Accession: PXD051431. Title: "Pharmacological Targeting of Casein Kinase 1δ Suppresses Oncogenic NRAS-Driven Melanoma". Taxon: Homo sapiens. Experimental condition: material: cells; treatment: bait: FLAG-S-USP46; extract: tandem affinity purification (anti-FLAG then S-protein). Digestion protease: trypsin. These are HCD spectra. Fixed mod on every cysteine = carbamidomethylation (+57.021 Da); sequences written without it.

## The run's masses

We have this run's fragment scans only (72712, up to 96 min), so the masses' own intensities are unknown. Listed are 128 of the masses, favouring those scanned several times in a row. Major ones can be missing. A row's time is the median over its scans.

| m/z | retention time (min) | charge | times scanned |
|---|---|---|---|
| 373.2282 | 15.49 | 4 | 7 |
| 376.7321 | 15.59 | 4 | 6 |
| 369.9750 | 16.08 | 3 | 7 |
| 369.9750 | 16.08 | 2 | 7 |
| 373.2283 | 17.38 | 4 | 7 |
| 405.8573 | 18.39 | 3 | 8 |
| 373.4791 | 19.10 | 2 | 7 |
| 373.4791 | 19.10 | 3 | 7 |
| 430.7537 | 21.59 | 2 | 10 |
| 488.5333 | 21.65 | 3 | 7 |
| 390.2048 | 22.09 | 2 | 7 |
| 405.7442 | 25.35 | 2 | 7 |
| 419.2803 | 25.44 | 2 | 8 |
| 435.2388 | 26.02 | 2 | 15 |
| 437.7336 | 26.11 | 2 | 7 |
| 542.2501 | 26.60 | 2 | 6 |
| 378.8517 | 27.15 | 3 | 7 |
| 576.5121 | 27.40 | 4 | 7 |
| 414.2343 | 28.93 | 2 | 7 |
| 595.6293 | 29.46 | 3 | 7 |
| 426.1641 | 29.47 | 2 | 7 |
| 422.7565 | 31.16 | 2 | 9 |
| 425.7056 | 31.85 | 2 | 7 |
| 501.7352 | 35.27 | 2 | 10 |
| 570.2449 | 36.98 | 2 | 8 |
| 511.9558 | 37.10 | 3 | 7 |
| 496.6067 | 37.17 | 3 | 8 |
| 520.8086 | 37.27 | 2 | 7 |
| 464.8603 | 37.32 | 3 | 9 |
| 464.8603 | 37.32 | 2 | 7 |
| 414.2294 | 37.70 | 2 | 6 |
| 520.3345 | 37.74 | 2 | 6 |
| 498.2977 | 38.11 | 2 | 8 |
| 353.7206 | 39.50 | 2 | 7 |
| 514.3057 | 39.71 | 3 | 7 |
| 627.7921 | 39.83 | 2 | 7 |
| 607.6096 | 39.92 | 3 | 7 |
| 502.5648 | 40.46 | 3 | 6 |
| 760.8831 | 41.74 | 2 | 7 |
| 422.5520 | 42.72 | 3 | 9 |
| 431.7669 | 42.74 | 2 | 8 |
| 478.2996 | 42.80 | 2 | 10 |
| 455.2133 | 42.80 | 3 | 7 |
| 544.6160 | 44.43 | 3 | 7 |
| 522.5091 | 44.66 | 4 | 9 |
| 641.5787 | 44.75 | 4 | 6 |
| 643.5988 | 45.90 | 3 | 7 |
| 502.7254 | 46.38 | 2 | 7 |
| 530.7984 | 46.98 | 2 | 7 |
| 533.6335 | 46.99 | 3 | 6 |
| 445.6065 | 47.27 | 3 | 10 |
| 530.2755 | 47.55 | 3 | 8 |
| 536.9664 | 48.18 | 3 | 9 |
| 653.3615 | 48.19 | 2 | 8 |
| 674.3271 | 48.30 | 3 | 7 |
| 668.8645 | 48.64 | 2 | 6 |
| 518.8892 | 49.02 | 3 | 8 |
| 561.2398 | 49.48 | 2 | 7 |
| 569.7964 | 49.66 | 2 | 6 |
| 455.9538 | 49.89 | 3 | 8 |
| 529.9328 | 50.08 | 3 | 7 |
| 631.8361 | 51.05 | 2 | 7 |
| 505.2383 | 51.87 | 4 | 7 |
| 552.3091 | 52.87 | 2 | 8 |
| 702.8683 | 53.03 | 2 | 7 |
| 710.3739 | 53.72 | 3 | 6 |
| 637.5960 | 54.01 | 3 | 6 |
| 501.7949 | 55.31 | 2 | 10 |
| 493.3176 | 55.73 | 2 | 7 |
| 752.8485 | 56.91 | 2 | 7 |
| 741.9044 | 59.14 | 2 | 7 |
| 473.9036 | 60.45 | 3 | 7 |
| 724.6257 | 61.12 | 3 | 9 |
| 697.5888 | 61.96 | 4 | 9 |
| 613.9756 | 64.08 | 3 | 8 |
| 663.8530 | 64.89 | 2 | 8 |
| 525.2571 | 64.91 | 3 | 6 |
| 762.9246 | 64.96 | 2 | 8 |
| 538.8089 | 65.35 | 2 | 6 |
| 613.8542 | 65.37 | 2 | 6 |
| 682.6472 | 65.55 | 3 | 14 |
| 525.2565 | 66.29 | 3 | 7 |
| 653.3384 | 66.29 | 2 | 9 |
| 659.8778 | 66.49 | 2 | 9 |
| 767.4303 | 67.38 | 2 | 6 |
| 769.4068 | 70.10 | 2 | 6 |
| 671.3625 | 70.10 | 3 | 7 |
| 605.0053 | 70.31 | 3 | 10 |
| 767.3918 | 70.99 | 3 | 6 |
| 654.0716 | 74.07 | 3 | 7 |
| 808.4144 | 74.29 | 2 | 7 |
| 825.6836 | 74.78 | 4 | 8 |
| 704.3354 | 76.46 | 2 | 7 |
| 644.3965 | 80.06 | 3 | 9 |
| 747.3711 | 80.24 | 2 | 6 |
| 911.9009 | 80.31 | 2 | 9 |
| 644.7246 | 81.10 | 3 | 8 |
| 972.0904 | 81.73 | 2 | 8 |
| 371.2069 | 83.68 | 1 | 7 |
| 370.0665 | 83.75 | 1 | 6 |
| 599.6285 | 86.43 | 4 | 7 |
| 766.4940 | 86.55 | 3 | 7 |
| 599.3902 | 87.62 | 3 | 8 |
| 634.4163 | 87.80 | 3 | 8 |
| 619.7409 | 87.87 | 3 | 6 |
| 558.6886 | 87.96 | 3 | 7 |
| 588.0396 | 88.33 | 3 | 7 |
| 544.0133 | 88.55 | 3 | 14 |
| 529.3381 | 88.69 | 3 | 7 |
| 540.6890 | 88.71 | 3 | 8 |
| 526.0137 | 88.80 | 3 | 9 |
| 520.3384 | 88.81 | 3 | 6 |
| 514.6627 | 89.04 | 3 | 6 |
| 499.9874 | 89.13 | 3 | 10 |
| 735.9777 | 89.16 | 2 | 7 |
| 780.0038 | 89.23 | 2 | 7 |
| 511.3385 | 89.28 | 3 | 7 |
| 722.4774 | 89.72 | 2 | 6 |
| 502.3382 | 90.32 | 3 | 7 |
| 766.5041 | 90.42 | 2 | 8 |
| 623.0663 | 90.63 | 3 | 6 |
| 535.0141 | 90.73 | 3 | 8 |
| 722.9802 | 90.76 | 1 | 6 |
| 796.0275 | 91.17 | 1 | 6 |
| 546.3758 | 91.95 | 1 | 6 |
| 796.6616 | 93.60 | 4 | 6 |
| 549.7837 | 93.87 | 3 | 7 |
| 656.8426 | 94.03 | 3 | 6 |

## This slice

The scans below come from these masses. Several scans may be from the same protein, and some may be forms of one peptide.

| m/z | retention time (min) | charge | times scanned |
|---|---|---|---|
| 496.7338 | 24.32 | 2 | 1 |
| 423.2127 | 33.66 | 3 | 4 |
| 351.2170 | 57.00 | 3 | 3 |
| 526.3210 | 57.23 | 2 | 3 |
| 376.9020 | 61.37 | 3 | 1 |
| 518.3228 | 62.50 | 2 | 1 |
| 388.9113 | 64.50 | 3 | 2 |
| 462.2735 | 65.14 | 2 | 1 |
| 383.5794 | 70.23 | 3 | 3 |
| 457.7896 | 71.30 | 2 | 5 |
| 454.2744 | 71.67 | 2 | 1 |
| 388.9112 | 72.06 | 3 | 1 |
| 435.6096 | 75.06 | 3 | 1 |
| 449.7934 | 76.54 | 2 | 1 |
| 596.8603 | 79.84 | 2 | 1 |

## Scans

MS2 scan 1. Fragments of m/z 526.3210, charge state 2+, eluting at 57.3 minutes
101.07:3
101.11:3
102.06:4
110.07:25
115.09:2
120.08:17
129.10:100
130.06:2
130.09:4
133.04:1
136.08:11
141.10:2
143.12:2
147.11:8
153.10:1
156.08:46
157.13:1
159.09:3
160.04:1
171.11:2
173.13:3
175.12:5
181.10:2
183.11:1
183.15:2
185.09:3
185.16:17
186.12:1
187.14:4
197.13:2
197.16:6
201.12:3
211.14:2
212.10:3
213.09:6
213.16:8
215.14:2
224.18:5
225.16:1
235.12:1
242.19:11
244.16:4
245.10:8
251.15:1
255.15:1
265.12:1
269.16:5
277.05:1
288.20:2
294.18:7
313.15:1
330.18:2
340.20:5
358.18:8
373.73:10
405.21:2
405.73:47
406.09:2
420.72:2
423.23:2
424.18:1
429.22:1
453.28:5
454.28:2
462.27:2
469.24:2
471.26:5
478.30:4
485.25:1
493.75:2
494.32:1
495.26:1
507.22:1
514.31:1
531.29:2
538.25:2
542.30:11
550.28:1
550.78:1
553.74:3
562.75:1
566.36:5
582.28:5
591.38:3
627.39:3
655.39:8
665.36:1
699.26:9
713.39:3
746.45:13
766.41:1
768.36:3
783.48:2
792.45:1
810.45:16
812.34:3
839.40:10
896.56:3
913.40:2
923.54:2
Peaks accounted for:
* 156.08 = y1 +H
* 269.16 = y2 +L
* 340.20 = y3 +A
* 453.28 = y4 +L
* 566.36 = y5 +I
* 713.39 = y6 +M[+15.9949]
* 810.45 = y7 +P
* 405.73 = y7++
* 923.54 = y8 +L
* 462.27 = y8++
* 242.19 = b2 +KL
* 783.48 = b7
* 896.56 = b8 +L
* 251.15 = y2-H2O
* 746.45 = y7-CH4SO
* 373.73 = y7-CH4SO++
* 224.18 = b2-H2O
* 225.16 = b2-NH3
* 469.24 = b4-NH3
* 101.11 = a1
* 358.18 = LPM[+15.9949] internal
* 471.26 = LPM[+15.9949]I internal
* 542.30 = PM[+15.9949]ILA internal
* 655.39 = PM[+15.9949]ILAL internal
* 110.07 = H immonium
Suggested sequence: KLPM[+15.9949]ILALH, probability 99%
Source protein: Ubiquitin carboxyl-terminal hydrolase 46 (USP46, P62068) (or a close relative)

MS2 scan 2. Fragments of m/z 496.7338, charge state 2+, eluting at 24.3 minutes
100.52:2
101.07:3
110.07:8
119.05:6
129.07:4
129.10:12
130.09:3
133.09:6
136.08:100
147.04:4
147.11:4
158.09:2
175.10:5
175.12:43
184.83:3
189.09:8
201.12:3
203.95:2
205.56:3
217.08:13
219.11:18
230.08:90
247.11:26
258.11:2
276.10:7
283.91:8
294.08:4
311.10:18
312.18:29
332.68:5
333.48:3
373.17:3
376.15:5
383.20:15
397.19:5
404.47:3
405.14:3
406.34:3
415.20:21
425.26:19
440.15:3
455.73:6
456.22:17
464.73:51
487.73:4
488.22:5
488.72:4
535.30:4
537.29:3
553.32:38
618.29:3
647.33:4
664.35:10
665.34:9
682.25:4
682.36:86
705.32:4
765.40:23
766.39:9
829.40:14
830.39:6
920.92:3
Peaks accounted for:
* 175.12 = y1 +R
* 312.18 = y2 +H
* 425.26 = y3 +L
* 553.32 = y4 +Q
* 682.36 = y5 +E
* 829.40 = y6 +M[+15.9949]
* 415.20 = y6++
* 311.10 = b2 +YM[+15.9949]
* 440.15 = b3 +E
* 158.09 = y1-NH3
* 664.35 = y5-H2O
* 332.68 = y5-H2O++
* 765.40 = y6-CH4SO
* 383.20 = y6-CH4SO++
* 247.11 = b2-CH4SO
* 376.15 = b3-CH4SO
* 464.73 = p-CH4SO++
* 487.73 = p-H2O++
* 488.22 = p-NH3++
* 258.11 = EQ internal
* 405.14 = M[+15.9949]EQ internal
* 101.07 = Q immonium
* 110.07 = H immonium
* 136.08 = Y immonium
Suggested sequence: YM[+15.9949]EQLHR, probability 99%
Source protein: Ubiquitin carboxyl-terminal hydrolase 46 (USP46, P62068)

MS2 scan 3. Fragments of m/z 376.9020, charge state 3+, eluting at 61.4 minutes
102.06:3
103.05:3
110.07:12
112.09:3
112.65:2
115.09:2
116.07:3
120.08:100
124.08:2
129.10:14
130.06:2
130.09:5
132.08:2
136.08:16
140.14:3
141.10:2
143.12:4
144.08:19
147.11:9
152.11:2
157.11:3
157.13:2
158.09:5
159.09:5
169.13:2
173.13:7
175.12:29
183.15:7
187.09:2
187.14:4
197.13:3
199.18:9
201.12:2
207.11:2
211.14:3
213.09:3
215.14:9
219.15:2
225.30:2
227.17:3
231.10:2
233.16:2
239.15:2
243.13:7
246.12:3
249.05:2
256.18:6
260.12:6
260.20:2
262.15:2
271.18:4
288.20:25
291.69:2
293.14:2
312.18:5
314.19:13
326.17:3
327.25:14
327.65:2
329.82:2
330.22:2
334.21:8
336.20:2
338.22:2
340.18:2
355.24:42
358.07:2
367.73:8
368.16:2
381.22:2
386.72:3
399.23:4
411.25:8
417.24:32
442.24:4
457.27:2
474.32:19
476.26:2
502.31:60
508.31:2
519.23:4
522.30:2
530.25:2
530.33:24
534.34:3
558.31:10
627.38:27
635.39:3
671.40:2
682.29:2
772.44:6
Peaks accounted for:
* 175.12 = y1 +R
* 288.20 = y2 +L
* 417.24 = y3 +E
* 530.33 = y4 +L
* 627.38 = y5 +P
* 314.19 = y5++
* 256.18 = b2 +RV
* 355.24 = b3 +V
* 502.31 = b4 +F
* 157.11 = y1-H2O
* 158.09 = y1-NH3
* 271.18 = y2-NH3
* 399.23 = y3-H2O
* 239.15 = b2-NH3
* 120.08 = b2-NH3++
* 338.22 = b3-NH3
* 327.25 = a3
* 474.32 = a4
* 183.15 = PL-CO internal
* 211.14 = PL internal
* 215.14 = LE-CO internal
* 243.13 = LE internal
* 340.18 = PLE internal
* 102.06 = E immonium
* 112.09 = R-NH3 immonium
Suggested sequence: RVVFPLELR, probability 99%
Source protein: Ubiquitin carboxyl-terminal hydrolase 46 (USP46, P62068) (or a close relative)

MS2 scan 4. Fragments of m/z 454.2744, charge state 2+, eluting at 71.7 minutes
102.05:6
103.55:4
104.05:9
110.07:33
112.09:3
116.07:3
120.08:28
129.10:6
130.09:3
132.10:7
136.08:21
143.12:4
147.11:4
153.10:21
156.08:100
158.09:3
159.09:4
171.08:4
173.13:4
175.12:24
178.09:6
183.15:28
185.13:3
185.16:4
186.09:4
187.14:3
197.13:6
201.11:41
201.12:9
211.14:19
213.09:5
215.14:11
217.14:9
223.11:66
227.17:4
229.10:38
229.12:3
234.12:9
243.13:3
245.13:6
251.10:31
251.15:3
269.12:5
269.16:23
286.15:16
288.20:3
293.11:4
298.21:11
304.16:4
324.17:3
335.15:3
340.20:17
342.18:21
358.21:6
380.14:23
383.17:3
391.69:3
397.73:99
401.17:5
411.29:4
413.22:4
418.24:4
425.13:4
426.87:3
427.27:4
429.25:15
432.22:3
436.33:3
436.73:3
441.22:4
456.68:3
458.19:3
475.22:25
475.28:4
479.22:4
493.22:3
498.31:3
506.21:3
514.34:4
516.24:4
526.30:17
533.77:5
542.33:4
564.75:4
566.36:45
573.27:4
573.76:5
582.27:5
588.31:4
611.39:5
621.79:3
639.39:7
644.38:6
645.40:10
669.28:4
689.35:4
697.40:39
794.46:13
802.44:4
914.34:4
Against scan 1, the neutral mass is about 144.09 Da lighter. Recurring here: that scan's y1, y2, y3 and y5. Moved by the same mass: that scan's b7 to 639.39 (b6 here).
Peaks accounted for:
* 156.08 = y1 +H
* 269.16 = y2 +L
* 340.20 = y3 +A
* 566.36 = y5 +IL
* 697.40 = y6 +M
* 794.46 = y7 +P
* 397.73 = y7++
* 211.14 = b2 +LP
* 342.18 = b3 +M
* 639.39 = b6 +ILA
* 251.15 = y2-H2O
* 324.17 = b3-H2O
* 183.15 = a2
* 611.39 = a6
* 298.21 = ILA internal
* 358.21 = MIL internal
* 411.29 = ILAL internal
* 429.25 = MILA internal
* 526.30 = PMILA internal
* 104.05 = M immonium
* 110.07 = H immonium
Suggested sequence: LPMILALH, probability 99%
Source protein: Ubiquitin carboxyl-terminal hydrolase 46 (USP46, P62068) (or a close relative)

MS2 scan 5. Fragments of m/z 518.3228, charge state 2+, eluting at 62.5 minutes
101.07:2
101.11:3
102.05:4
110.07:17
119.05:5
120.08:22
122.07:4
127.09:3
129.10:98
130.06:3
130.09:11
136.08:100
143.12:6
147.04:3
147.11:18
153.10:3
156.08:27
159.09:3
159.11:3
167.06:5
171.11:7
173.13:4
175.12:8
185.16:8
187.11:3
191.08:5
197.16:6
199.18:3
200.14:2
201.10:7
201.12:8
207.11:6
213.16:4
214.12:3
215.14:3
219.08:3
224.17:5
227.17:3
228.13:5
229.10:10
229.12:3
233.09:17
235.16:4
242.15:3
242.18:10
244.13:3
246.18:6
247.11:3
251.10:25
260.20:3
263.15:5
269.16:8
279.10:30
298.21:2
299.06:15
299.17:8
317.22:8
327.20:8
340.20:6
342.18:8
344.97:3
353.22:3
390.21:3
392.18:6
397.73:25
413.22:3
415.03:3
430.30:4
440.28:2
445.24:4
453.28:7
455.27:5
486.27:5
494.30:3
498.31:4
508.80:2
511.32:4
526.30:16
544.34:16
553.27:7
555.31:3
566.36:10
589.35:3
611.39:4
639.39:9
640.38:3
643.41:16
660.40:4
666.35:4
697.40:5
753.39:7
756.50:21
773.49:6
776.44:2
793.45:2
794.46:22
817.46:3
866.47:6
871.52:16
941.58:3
Compared with scan 1, the neutral mass is about 16.00 Da lighter. The peaks in common include that scan's b2, y1, y2, y3, y4 and y5. Moved by the same mass, divided by the ion's charge: that scan's y6 to 697.40, y7 to 794.46, y7++ to 397.73.
Peaks accounted for:
* 156.08 = y1 +H
* 269.16 = y2 +L
* 340.20 = y3 +A
* 453.28 = y4 +L
* 566.36 = y5 +I
* 697.40 = y6 +M
* 794.46 = y7 +P
* 397.73 = y7++
* 242.18 = b2 +KL
* 224.17 = b2-H2O
* 101.11 = a1
* 110.07 = H immonium
Suggested sequence: KLPMILALH, probability 99%
Source protein: Ubiquitin carboxyl-terminal hydrolase 46 (USP46, P62068) (or a close relative)

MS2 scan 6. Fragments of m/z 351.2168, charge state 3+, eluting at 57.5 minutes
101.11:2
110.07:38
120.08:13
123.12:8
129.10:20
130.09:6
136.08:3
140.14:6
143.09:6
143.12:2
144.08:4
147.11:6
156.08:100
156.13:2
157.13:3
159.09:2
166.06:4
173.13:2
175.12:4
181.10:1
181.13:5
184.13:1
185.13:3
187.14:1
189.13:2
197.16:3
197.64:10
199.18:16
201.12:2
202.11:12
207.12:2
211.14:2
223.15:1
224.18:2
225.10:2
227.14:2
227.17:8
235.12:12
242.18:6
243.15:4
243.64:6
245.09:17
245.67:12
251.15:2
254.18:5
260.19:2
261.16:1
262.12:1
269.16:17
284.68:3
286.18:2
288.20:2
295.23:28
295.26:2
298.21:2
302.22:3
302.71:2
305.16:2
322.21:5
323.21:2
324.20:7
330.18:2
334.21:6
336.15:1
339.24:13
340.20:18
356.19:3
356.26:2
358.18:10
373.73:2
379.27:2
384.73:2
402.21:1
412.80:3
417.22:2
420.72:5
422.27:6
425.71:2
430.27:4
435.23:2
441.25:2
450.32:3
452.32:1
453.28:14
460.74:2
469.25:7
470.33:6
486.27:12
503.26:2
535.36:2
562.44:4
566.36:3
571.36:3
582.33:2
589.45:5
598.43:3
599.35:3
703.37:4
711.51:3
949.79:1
The same neutral mass as scan 1, in a different charge state and at about the same time. The peaks in common include that scan's b2, y1, y2, y3, y4 and y5.
Peaks accounted for:
* 156.08 = y1 +H
* 269.16 = y2 +L
* 340.20 = y3 +A
* 453.28 = y4 +L
* 227.14 = y4++
* 566.36 = y5 +I
* 242.18 = b2 +KL
* 339.24 = b3 +P
* 486.27 = b4 +M[+15.9949]
* 243.64 = b4++
* 599.35 = b5 +I
* 251.15 = y2-H2O
* 224.18 = b2-H2O
* 322.21 = b3-NH3
* 422.27 = b4-CH4SO
* 469.25 = b4-NH3
* 535.36 = b5-CH4SO
* 582.33 = b5-NH3
* 101.11 = a1
* 571.36 = a5
* 157.13 = LA-CO internal
* 185.13 = LA internal
* 199.18 = IL-CO internal
* 211.14 = LP internal
* 227.17 = IL internal
* 245.09 = PM[+15.9949] internal
* 298.21 = ILA internal
* 358.18 = LPM[+15.9949] internal
* 110.07 = H immonium
Suggested sequence: KLPM[+15.9949]ILALH, probability 99%
Source protein: Ubiquitin carboxyl-terminal hydrolase 46 (USP46, P62068) (or a close relative)

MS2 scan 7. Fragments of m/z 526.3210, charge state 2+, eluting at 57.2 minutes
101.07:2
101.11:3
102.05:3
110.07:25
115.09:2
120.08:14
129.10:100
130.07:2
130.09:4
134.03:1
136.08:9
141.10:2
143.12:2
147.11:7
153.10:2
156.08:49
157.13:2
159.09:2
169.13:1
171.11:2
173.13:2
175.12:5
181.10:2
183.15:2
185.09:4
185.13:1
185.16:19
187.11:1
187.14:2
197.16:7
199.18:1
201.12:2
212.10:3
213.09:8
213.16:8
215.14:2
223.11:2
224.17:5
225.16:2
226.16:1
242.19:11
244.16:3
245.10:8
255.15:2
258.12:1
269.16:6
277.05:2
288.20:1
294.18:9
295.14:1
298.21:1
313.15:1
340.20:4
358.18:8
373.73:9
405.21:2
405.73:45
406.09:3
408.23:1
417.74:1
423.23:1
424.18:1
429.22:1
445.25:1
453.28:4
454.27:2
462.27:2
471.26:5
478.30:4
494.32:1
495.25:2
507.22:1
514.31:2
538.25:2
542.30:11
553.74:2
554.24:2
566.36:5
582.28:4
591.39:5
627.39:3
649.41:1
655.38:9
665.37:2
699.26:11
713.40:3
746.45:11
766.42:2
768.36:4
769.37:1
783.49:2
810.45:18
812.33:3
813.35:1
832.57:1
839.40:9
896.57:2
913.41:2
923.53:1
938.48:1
Same precursor as scan 1 and at about the same time. Recurring here: that scan's y3, y4, y5, y6, y7, y7++, y8 and y8++.
Peaks accounted for:
* 156.08 = y1 +H
* 269.16 = y2 +L
* 340.20 = y3 +A
* 453.28 = y4 +L
* 566.36 = y5 +I
* 713.40 = y6 +M[+15.9949]
* 810.45 = y7 +P
* 405.73 = y7++
* 923.53 = y8 +L
* 462.27 = y8++
* 242.19 = b2 +KL
* 783.49 = b7
* 896.57 = b8 +L
* 746.45 = y7-CH4SO
* 373.73 = y7-CH4SO++
* 224.17 = b2-H2O
* 225.16 = b2-NH3
* 101.11 = a1
* 494.32 = p-CH4SO++
* 298.21 = ILA internal
* 358.18 = LPM[+15.9949] internal
* 445.25 = M[+15.9949]ILA internal
* 471.26 = LPM[+15.9949]I internal
* 542.30 = PM[+15.9949]ILA internal
* 655.38 = PM[+15.9949]ILAL internal
* 110.07 = H immonium
Suggested sequence: KLPM[+15.9949]ILALH, probability 99%
Source protein: Ubiquitin carboxyl-terminal hydrolase 46 (USP46, P62068) (or a close relative)

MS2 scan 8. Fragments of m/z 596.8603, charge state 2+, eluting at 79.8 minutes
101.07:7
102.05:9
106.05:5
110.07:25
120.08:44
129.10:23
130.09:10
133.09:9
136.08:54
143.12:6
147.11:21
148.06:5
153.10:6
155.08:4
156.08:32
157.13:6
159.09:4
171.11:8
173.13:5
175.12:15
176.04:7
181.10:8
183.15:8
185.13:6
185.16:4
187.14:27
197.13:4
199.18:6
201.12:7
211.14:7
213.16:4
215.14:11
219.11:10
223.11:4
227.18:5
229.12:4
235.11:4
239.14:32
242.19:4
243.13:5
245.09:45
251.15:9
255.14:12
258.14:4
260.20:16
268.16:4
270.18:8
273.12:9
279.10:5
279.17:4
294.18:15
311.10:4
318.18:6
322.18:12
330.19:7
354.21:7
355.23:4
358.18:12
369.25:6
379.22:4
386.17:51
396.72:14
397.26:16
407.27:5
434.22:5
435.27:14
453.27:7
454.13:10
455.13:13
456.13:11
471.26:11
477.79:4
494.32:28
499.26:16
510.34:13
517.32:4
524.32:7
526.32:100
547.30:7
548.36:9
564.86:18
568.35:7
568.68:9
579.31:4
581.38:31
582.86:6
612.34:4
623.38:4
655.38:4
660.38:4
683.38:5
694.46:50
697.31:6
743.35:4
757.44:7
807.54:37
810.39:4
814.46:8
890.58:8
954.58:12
Peaks accounted for:
* 147.11 = y1 +K
* 260.20 = y2 +L
* 397.26 = y3 +H
* 510.34 = y4 +L
* 581.38 = y5 +A
* 694.46 = y6 +L
* 807.54 = y7 +I
* 954.58 = y8 +M[+15.9949]
* 477.79 = y8++
* 526.32 = y9++ +P
* 239.14 = b2 +[+27.9949]-LP
* 386.17 = b3 +M[+15.9949]
* 499.26 = b4 +I
* 612.34 = b5 +L
* 683.38 = b6 +A
* 129.10 = y1-H2O
* 130.09 = y1-NH3
* 242.19 = y2-H2O
* 890.58 = y8-CH4SO
* 494.32 = y9-CH4SO++
* 211.14 = a2
* 358.18 = a3
* 471.26 = a4
* 655.38 = a6
* 564.86 = p-CH4SO++
* 435.27 = LALH internal
* 110.07 = H immonium
Suggested sequence: [+27.9949]-LPM[+15.9949]ILALHLK, probability 90%
Source protein: Ubiquitin carboxyl-terminal hydrolase 46 (USP46, P62068) (or a close relative)

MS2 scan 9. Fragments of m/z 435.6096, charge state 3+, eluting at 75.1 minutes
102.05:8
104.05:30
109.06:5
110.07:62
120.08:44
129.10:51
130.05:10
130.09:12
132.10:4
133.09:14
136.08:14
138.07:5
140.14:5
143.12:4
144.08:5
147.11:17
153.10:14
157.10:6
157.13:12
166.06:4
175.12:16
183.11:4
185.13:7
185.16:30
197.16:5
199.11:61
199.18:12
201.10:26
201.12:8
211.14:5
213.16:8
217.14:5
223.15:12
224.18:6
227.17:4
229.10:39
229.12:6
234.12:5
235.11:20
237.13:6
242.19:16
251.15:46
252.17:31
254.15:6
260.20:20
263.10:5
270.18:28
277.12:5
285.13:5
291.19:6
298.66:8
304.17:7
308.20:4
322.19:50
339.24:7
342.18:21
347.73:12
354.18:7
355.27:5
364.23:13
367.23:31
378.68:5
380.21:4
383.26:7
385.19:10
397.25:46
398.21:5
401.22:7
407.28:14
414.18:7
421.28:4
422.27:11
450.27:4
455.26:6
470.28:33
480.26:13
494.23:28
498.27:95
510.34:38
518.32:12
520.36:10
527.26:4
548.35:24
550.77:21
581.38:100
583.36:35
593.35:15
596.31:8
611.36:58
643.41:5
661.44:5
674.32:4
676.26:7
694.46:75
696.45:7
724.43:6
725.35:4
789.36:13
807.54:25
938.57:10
Relative to scan 8, the neutral mass is about 112.10 Da heavier. Recurring here: scan 8's y1, y2, y3, y4, y5, y6 and y7. Moved by the same mass: scan 8's b3 to 498.27 (b4 here), b4 to 611.36 (b5 here).
Peaks accounted for:
* 147.11 = y1 +K
* 260.20 = y2 +L
* 397.25 = y3 +H
* 510.34 = y4 +L
* 581.38 = y5 +A
* 291.19 = y5++
* 694.46 = y6 +L
* 347.73 = y6++
* 807.54 = y7 +I
* 518.32 = y9++ +PM
* 157.10 = b1 +[+27.9949]-K
* 270.18 = b2 +L
* 367.23 = b3 +P
* 498.27 = b4 +M
* 611.36 = b5 +I
* 130.09 = y1-NH3
* 252.17 = b2-H2O
* 480.26 = b4-H2O
* 593.35 = b5-H2O
* 129.10 = a1
* 242.19 = a2
* 339.24 = a3
* 470.28 = a4
* 583.36 = a5
* 157.13 = LA-CO internal
* 185.13 = LA internal
* 199.18 = IL-CO internal
* 201.10 = PM-CO internal
* 211.14 = LP internal
* 223.15 = LH-CO internal
* 227.17 = IL internal
* 229.10 = PM internal
* 251.15 = LH internal
* 322.19 = ALH internal
* 342.18 = LPM internal
* 364.23 = LHL internal
* 455.26 = LPMI internal
* 104.05 = M immonium
* 110.07 = H immonium
Suggested sequence: [+27.9949]-KLPMILALHLK, probability 85%
Source protein: Ubiquitin carboxyl-terminal hydrolase 46 (USP46, P62068) (or a close relative)

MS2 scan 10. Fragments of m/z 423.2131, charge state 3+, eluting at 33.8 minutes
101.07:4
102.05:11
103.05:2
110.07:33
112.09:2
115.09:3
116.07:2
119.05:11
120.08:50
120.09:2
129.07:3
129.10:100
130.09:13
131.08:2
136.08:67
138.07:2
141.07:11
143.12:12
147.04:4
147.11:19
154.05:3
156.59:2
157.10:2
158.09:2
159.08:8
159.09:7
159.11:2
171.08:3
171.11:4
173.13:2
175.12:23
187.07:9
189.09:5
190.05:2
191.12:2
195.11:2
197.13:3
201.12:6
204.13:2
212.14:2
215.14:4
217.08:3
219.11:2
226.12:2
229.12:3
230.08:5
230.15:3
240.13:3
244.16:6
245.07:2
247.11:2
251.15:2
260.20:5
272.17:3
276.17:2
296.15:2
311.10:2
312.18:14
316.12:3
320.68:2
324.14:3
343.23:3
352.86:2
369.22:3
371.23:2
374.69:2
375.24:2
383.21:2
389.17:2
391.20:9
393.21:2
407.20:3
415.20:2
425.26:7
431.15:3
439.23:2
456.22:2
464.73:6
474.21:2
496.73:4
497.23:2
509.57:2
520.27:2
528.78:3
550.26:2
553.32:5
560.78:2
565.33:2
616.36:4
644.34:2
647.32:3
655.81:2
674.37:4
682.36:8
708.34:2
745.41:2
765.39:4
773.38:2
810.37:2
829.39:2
Relative to scan 2, this peptide measures about 275.16 Da heavier. Shared peaks include scan 2's y1, y2, y3, y4, y5, y6 and y6++.
Peaks accounted for:
* 175.12 = y1 +R
* 312.18 = y2 +H
* 156.59 = y2++
* 425.26 = y3 +L
* 553.32 = y4 +Q
* 682.36 = y5 +E
* 829.39 = y6 +M[+15.9949]
* 415.20 = y6++
* 496.73 = y7++ +Y
* 560.78 = y8++ +K
* 276.17 = b2 +FK
* 439.23 = b3 +Y
* 158.09 = y1-NH3
* 383.21 = y6-CH4SO++
* 464.73 = y7-CH4SO++
* 528.78 = y8-CH4SO++
* 101.07 = Q immonium
* 102.05 = E immonium
* 110.07 = H immonium
* 112.09 = R-NH3 immonium
* 120.08 = F immonium
* 136.08 = Y immonium
Suggested sequence: FKYM[+15.9949]EQLHR, probability 99%
Source protein: Ubiquitin carboxyl-terminal hydrolase 46 (USP46, P62068)

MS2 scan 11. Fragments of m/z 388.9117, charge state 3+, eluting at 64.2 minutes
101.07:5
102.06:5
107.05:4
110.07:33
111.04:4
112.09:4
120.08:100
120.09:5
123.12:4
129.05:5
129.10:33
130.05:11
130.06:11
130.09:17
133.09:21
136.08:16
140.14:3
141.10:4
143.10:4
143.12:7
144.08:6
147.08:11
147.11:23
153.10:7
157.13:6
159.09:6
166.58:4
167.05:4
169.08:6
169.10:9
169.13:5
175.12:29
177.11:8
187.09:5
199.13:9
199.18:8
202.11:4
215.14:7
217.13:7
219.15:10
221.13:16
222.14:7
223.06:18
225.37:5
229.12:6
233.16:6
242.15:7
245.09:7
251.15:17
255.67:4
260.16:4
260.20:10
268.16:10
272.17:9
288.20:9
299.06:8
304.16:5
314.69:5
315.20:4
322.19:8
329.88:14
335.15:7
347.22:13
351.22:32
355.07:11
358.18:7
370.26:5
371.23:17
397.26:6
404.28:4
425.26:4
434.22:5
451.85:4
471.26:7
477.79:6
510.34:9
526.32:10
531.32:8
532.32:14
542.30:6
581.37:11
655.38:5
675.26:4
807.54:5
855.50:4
Compared with scan 8, the neutral mass is about 27.99 Da lighter. Shared peaks include that scan's y1, y2, y3, y4, y5, y7, y8++ and y9++. Shifted by that mass: scan 8's b3 to 358.18, b4 to 471.26, b6 to 655.38.
Peaks accounted for:
* 147.11 = y1 +K
* 260.20 = y2 +L
* 397.26 = y3 +H
* 199.13 = y3++
* 510.34 = y4 +L
* 255.67 = y4++
* 581.37 = y5 +A
* 807.54 = y7 +IL
* 404.28 = y7++
* 477.79 = y8++ +M[+15.9949]
* 526.32 = y9++ +P
* 351.22 = y9+++
* 358.18 = b3 +LPM[+15.9949]
* 471.26 = b4 +I
* 655.38 = b6 +LA
* 129.10 = y1-H2O
* 130.09 = y1-NH3
* 110.07 = H immonium
Suggested sequence: LPM[+15.9949]ILALHLK, probability 99%
Source protein: Ubiquitin carboxyl-terminal hydrolase 46 (USP46, P62068) (or a close relative)

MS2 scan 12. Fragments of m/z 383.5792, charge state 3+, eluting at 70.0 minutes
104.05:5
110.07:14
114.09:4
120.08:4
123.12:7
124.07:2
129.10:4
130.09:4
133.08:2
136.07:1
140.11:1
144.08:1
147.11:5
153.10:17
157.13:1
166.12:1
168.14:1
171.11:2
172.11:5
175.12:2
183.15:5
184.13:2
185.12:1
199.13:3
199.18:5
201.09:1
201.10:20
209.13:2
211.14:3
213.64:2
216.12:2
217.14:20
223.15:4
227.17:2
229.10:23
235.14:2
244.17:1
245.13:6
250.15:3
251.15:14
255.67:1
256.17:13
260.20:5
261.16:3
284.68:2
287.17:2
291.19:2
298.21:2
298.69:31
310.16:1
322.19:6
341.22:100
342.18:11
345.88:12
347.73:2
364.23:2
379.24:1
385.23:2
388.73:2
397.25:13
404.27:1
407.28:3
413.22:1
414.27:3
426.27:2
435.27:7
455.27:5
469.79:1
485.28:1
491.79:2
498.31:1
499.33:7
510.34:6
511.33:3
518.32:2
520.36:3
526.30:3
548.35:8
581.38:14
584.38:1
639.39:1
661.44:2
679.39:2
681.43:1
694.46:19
Relative to scan 11, this peptide measures about 16.00 Da lighter. Shared peaks include scan 11's y1, y2, y3, y3++, y4, y4++, y5 and y7++. Moved by the same mass, divided by the ion's charge: scan 11's b3 to 342.18, b4 to 455.27, b6 to 639.39, y8++ to 469.79, y9++ to 518.32.
Peaks accounted for:
* 147.11 = y1 +K
* 260.20 = y2 +L
* 397.25 = y3 +H
* 199.13 = y3++
* 510.34 = y4 +L
* 255.67 = y4++
* 581.38 = y5 +A
* 291.19 = y5++
* 694.46 = y6 +L
* 347.73 = y6++
* 404.27 = y7++ +I
* 469.79 = y8++ +M
* 518.32 = y9++ +P
* 345.88 = y9+++
* 211.14 = b2 +LP
* 342.18 = b3 +M
* 455.27 = b4 +I
* 639.39 = b6 +LA
* 129.10 = y1-H2O
* 130.09 = y1-NH3
* 379.24 = y3-H2O
* 183.15 = a2
* 298.21 = ILA internal
* 322.19 = ALH internal
* 364.23 = LHL internal
* 435.27 = LALH internal
* 526.30 = PMILA internal
* 104.05 = M immonium
* 110.07 = H immonium
Suggested sequence: LPMILALHLK, probability 99%
Source protein: Ubiquitin carboxyl-terminal hydrolase 46 (USP46, P62068) (or a close relative)

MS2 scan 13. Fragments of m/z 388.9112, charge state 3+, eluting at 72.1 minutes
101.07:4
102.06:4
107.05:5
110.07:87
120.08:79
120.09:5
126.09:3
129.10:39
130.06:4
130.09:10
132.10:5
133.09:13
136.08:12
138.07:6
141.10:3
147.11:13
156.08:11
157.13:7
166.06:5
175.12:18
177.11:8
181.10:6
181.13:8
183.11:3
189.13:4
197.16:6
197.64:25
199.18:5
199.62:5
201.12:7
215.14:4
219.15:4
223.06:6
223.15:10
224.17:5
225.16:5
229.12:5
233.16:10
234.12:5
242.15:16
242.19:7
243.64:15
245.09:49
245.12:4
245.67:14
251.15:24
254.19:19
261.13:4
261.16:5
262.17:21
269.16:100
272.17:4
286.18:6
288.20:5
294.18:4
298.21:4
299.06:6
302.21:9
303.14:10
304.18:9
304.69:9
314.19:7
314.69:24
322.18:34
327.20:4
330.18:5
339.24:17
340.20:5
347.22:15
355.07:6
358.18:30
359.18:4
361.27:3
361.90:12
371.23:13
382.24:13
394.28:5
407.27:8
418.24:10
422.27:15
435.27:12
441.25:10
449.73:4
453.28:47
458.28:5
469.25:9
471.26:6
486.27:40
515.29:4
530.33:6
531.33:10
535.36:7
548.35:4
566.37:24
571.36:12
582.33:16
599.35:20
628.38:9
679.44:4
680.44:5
Compared with scan 6, this peptide measures about 113.08 Da heavier. The peaks in common include that scan's b2, b3, b4, b4++ and b5. Moved by the same mass: scan 6's y1 to 269.16 (y2 here), y2 to 382.24 (y3 here), y3 to 453.28 (y4 here), y4 to 566.37 (y5 here), y5 to 679.44 (y6 here).
Peaks accounted for:
* 132.10 = y1 +L
* 269.16 = y2 +H
* 382.24 = y3 +L
* 453.28 = y4 +A
* 566.37 = y5 +L
* 679.44 = y6 +I
* 242.19 = b2 +KL
* 339.24 = b3 +P
* 486.27 = b4 +M[+15.9949]
* 243.64 = b4++
* 599.35 = b5 +I
* 251.15 = y2-H2O
* 435.27 = y4-H2O
* 224.17 = b2-H2O
* 225.16 = b2-NH3
* 422.27 = b4-CH4SO
* 469.25 = b4-NH3
* 535.36 = b5-CH4SO
* 582.33 = b5-NH3
* 458.28 = a4
* 571.36 = a5
* 298.21 = ILA internal
* 322.18 = ALH internal
* 358.18 = LPM[+15.9949] internal
* 471.26 = LPM[+15.9949]I internal
* 110.07 = H immonium
Suggested sequence: KLPM[+15.9949]ILALHL, probability 99%
Source protein: Ubiquitin carboxyl-terminal hydrolase 46 (USP46, P62068) (or a close relative)

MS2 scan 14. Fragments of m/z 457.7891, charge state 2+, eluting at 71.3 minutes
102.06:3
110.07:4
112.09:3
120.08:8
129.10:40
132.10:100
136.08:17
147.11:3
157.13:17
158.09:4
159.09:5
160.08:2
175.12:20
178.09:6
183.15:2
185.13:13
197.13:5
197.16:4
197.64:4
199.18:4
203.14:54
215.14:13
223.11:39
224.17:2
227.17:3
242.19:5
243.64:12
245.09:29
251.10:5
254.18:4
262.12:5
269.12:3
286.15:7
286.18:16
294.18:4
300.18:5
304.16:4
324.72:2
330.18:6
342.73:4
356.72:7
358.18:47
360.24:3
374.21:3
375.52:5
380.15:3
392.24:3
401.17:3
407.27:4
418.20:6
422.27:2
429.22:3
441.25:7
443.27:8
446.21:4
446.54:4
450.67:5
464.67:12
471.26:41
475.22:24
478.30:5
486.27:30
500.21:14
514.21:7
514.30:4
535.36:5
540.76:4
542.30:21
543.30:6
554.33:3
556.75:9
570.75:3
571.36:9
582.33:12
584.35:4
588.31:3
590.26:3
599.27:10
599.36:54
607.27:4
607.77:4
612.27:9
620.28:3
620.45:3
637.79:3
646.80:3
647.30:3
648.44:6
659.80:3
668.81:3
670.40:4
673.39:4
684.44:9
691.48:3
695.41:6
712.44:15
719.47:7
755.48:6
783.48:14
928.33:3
Compared with scan 1, this peptide measures about 137.06 Da lighter. The peaks in common include scan 1's b2 and b7. Shifted by that mass: scan 1's y2 to 132.10 (y1 here), y3 to 203.14 (y2 here), y7 to 673.39 (y6 here).
Peaks accounted for:
* 132.10 = y1 +L
* 203.14 = y2 +A
* 673.39 = y6
* 242.19 = b2 +KL
* 486.27 = b4 +PM[+15.9949]
* 243.64 = b4++
* 599.36 = b5 +I
* 300.18 = b5++
* 712.44 = b6 +L
* 356.72 = b6++
* 783.48 = b7 +A
* 392.24 = b7++
* 185.13 = y2-H2O
* 224.17 = b2-H2O
* 422.27 = b4-CH4SO
* 535.36 = b5-CH4SO
* 582.33 = b5-NH3
* 648.44 = b6-CH4SO
* 695.41 = b6-NH3
* 719.47 = b7-CH4SO
* 571.36 = a5
* 684.44 = a6
* 755.48 = a7
* 358.18 = LPM[+15.9949] internal
* 374.21 = M[+15.9949]IL internal
* 471.26 = LPM[+15.9949]I internal
* 542.30 = PM[+15.9949]ILA internal
Suggested sequence: KLPM[+15.9949]ILAL, probability 95%
Source protein: Ubiquitin carboxyl-terminal hydrolase 46 (USP46, P62068) (or a close relative)

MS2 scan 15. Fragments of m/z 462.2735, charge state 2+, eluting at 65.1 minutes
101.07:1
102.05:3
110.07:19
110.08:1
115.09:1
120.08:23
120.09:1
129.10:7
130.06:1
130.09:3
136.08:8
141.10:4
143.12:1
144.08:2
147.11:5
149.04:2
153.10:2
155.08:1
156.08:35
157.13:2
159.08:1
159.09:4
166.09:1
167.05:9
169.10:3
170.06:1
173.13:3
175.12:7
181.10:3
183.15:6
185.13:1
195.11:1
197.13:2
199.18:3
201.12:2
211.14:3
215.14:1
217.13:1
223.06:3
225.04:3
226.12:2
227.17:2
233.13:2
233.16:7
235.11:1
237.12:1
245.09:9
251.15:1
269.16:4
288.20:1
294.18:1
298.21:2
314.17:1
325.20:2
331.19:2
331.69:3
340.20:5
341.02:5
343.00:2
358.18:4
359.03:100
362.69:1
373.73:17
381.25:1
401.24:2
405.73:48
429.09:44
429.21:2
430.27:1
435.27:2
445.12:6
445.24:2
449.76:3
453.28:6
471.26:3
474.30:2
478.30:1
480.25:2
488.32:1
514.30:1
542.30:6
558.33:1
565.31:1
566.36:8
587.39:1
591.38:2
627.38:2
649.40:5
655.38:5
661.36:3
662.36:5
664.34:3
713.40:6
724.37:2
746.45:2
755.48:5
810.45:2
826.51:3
Compared with scan 4, the neutral mass is about 16.00 Da heavier. Recurring here: that scan's b2, y1, y2, y3 and y5. Moved by the same mass, divided by the ion's charge: scan 4's b3 to 358.18, b6 to 655.38, y6 to 713.40, y7 to 810.45, y7++ to 405.73.
Peaks accounted for:
* 156.08 = y1 +H
* 269.16 = y2 +L
* 340.20 = y3 +A
* 453.28 = y4 +L
* 566.36 = y5 +I
* 713.40 = y6 +M[+15.9949]
* 810.45 = y7 +P
* 405.73 = y7++
* 211.14 = b2 +LP
* 358.18 = b3 +M[+15.9949]
* 471.26 = b4 +I
* 655.38 = b6 +LA
* 251.15 = y2-H2O
* 435.27 = y4-H2O
* 649.40 = y6-CH4SO
* 746.45 = y7-CH4SO
* 373.73 = y7-CH4SO++
* 294.18 = b3-CH4SO
* 591.38 = b6-CH4SO
* 183.15 = a2
* 627.38 = a6
* 430.27 = p-CH4SO++
* 298.21 = ILA internal
* 445.24 = M[+15.9949]ILA internal
* 542.30 = PM[+15.9949]ILA internal
* 110.07 = H immonium
Suggested sequence: LPM[+15.9949]ILALH, probability 99%
Source protein: Ubiquitin carboxyl-terminal hydrolase 46 (USP46, P62068) (or a close relative)

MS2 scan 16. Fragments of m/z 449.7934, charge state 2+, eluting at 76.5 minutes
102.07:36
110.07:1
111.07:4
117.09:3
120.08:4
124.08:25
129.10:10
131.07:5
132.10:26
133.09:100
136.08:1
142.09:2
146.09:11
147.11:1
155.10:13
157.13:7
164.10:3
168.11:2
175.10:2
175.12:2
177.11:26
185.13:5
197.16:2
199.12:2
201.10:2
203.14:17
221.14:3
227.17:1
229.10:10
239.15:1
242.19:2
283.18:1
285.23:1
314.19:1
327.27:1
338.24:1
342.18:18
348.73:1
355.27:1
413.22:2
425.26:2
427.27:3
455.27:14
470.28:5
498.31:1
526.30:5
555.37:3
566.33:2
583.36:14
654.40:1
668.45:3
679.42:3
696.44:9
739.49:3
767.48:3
Relative to scan 14, the neutral mass is about 15.99 Da lighter. Recurring here: scan 14's b2, y1 and y2. Shifted by that mass, divided by the ion's charge: that scan's b4 to 470.28, b5 to 583.36, b6 to 696.44, b6++ to 348.73, b7 to 767.48.
Peaks accounted for:
* 132.10 = y1 +L
* 203.14 = y2 +A
* 242.19 = b2 +KL
* 470.28 = b4 +PM
* 583.36 = b5 +I
* 696.44 = b6 +L
* 348.73 = b6++
* 767.48 = b7 +A
* 185.13 = y2-H2O
* 566.33 = b5-NH3
* 679.42 = b6-NH3
* 555.37 = a5
* 668.45 = a6
* 739.49 = a7
Suggested sequence: KLPMILAL, probability 98%
Source protein: Ubiquitin carboxyl-terminal hydrolase 46 (USP46, P62068) (or a close relative)

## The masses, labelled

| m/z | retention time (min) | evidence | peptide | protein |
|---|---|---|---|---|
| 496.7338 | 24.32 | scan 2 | YM[+15.9949]EQLHR | USP46 |
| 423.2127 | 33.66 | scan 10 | FKYM[+15.9949]EQLHR | USP46 |
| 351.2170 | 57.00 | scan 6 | KLPM[+15.9949]ILALH | USP46 (or a close relative) |
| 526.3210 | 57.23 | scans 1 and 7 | KLPM[+15.9949]ILALH | USP46 (or a close relative) |
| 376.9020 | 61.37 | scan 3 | RVVFPLELR | USP46 (or a close relative) |
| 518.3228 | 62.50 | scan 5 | KLPMILALH | USP46 (or a close relative) |
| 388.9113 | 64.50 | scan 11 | LPM[+15.9949]ILALHLK | USP46 (or a close relative) |
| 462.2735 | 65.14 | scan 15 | LPM[+15.9949]ILALH | USP46 (or a close relative) |
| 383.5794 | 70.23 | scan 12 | LPMILALHLK | USP46 (or a close relative) |
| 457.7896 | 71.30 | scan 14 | KLPM[+15.9949]ILAL | USP46 (or a close relative) |
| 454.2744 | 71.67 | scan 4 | LPMILALH | USP46 (or a close relative) |
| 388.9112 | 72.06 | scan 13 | KLPM[+15.9949]ILALHL | USP46 (or a close relative) |
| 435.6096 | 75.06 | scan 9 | [+27.9949]-KLPMILALHLK | USP46 (or a close relative) |
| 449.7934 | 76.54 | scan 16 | KLPMILAL | USP46 (or a close relative) |
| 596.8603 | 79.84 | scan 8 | [+27.9949]-LPM[+15.9949]ILALHLK | USP46 (or a close relative) |

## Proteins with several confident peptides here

- Scans 1, 2, 3, 4, 5, 6, 7, 8, 9, 10, 11, 12, 13, 14, 15 and 16: 9 peptides of Ubiquitin carboxyl-terminal hydrolase 46 (USP46, P62068). These scans cover residues 246-256, 258-266 and 273-281 of its 366 residues. 7 of the peptides could also come from a close relative.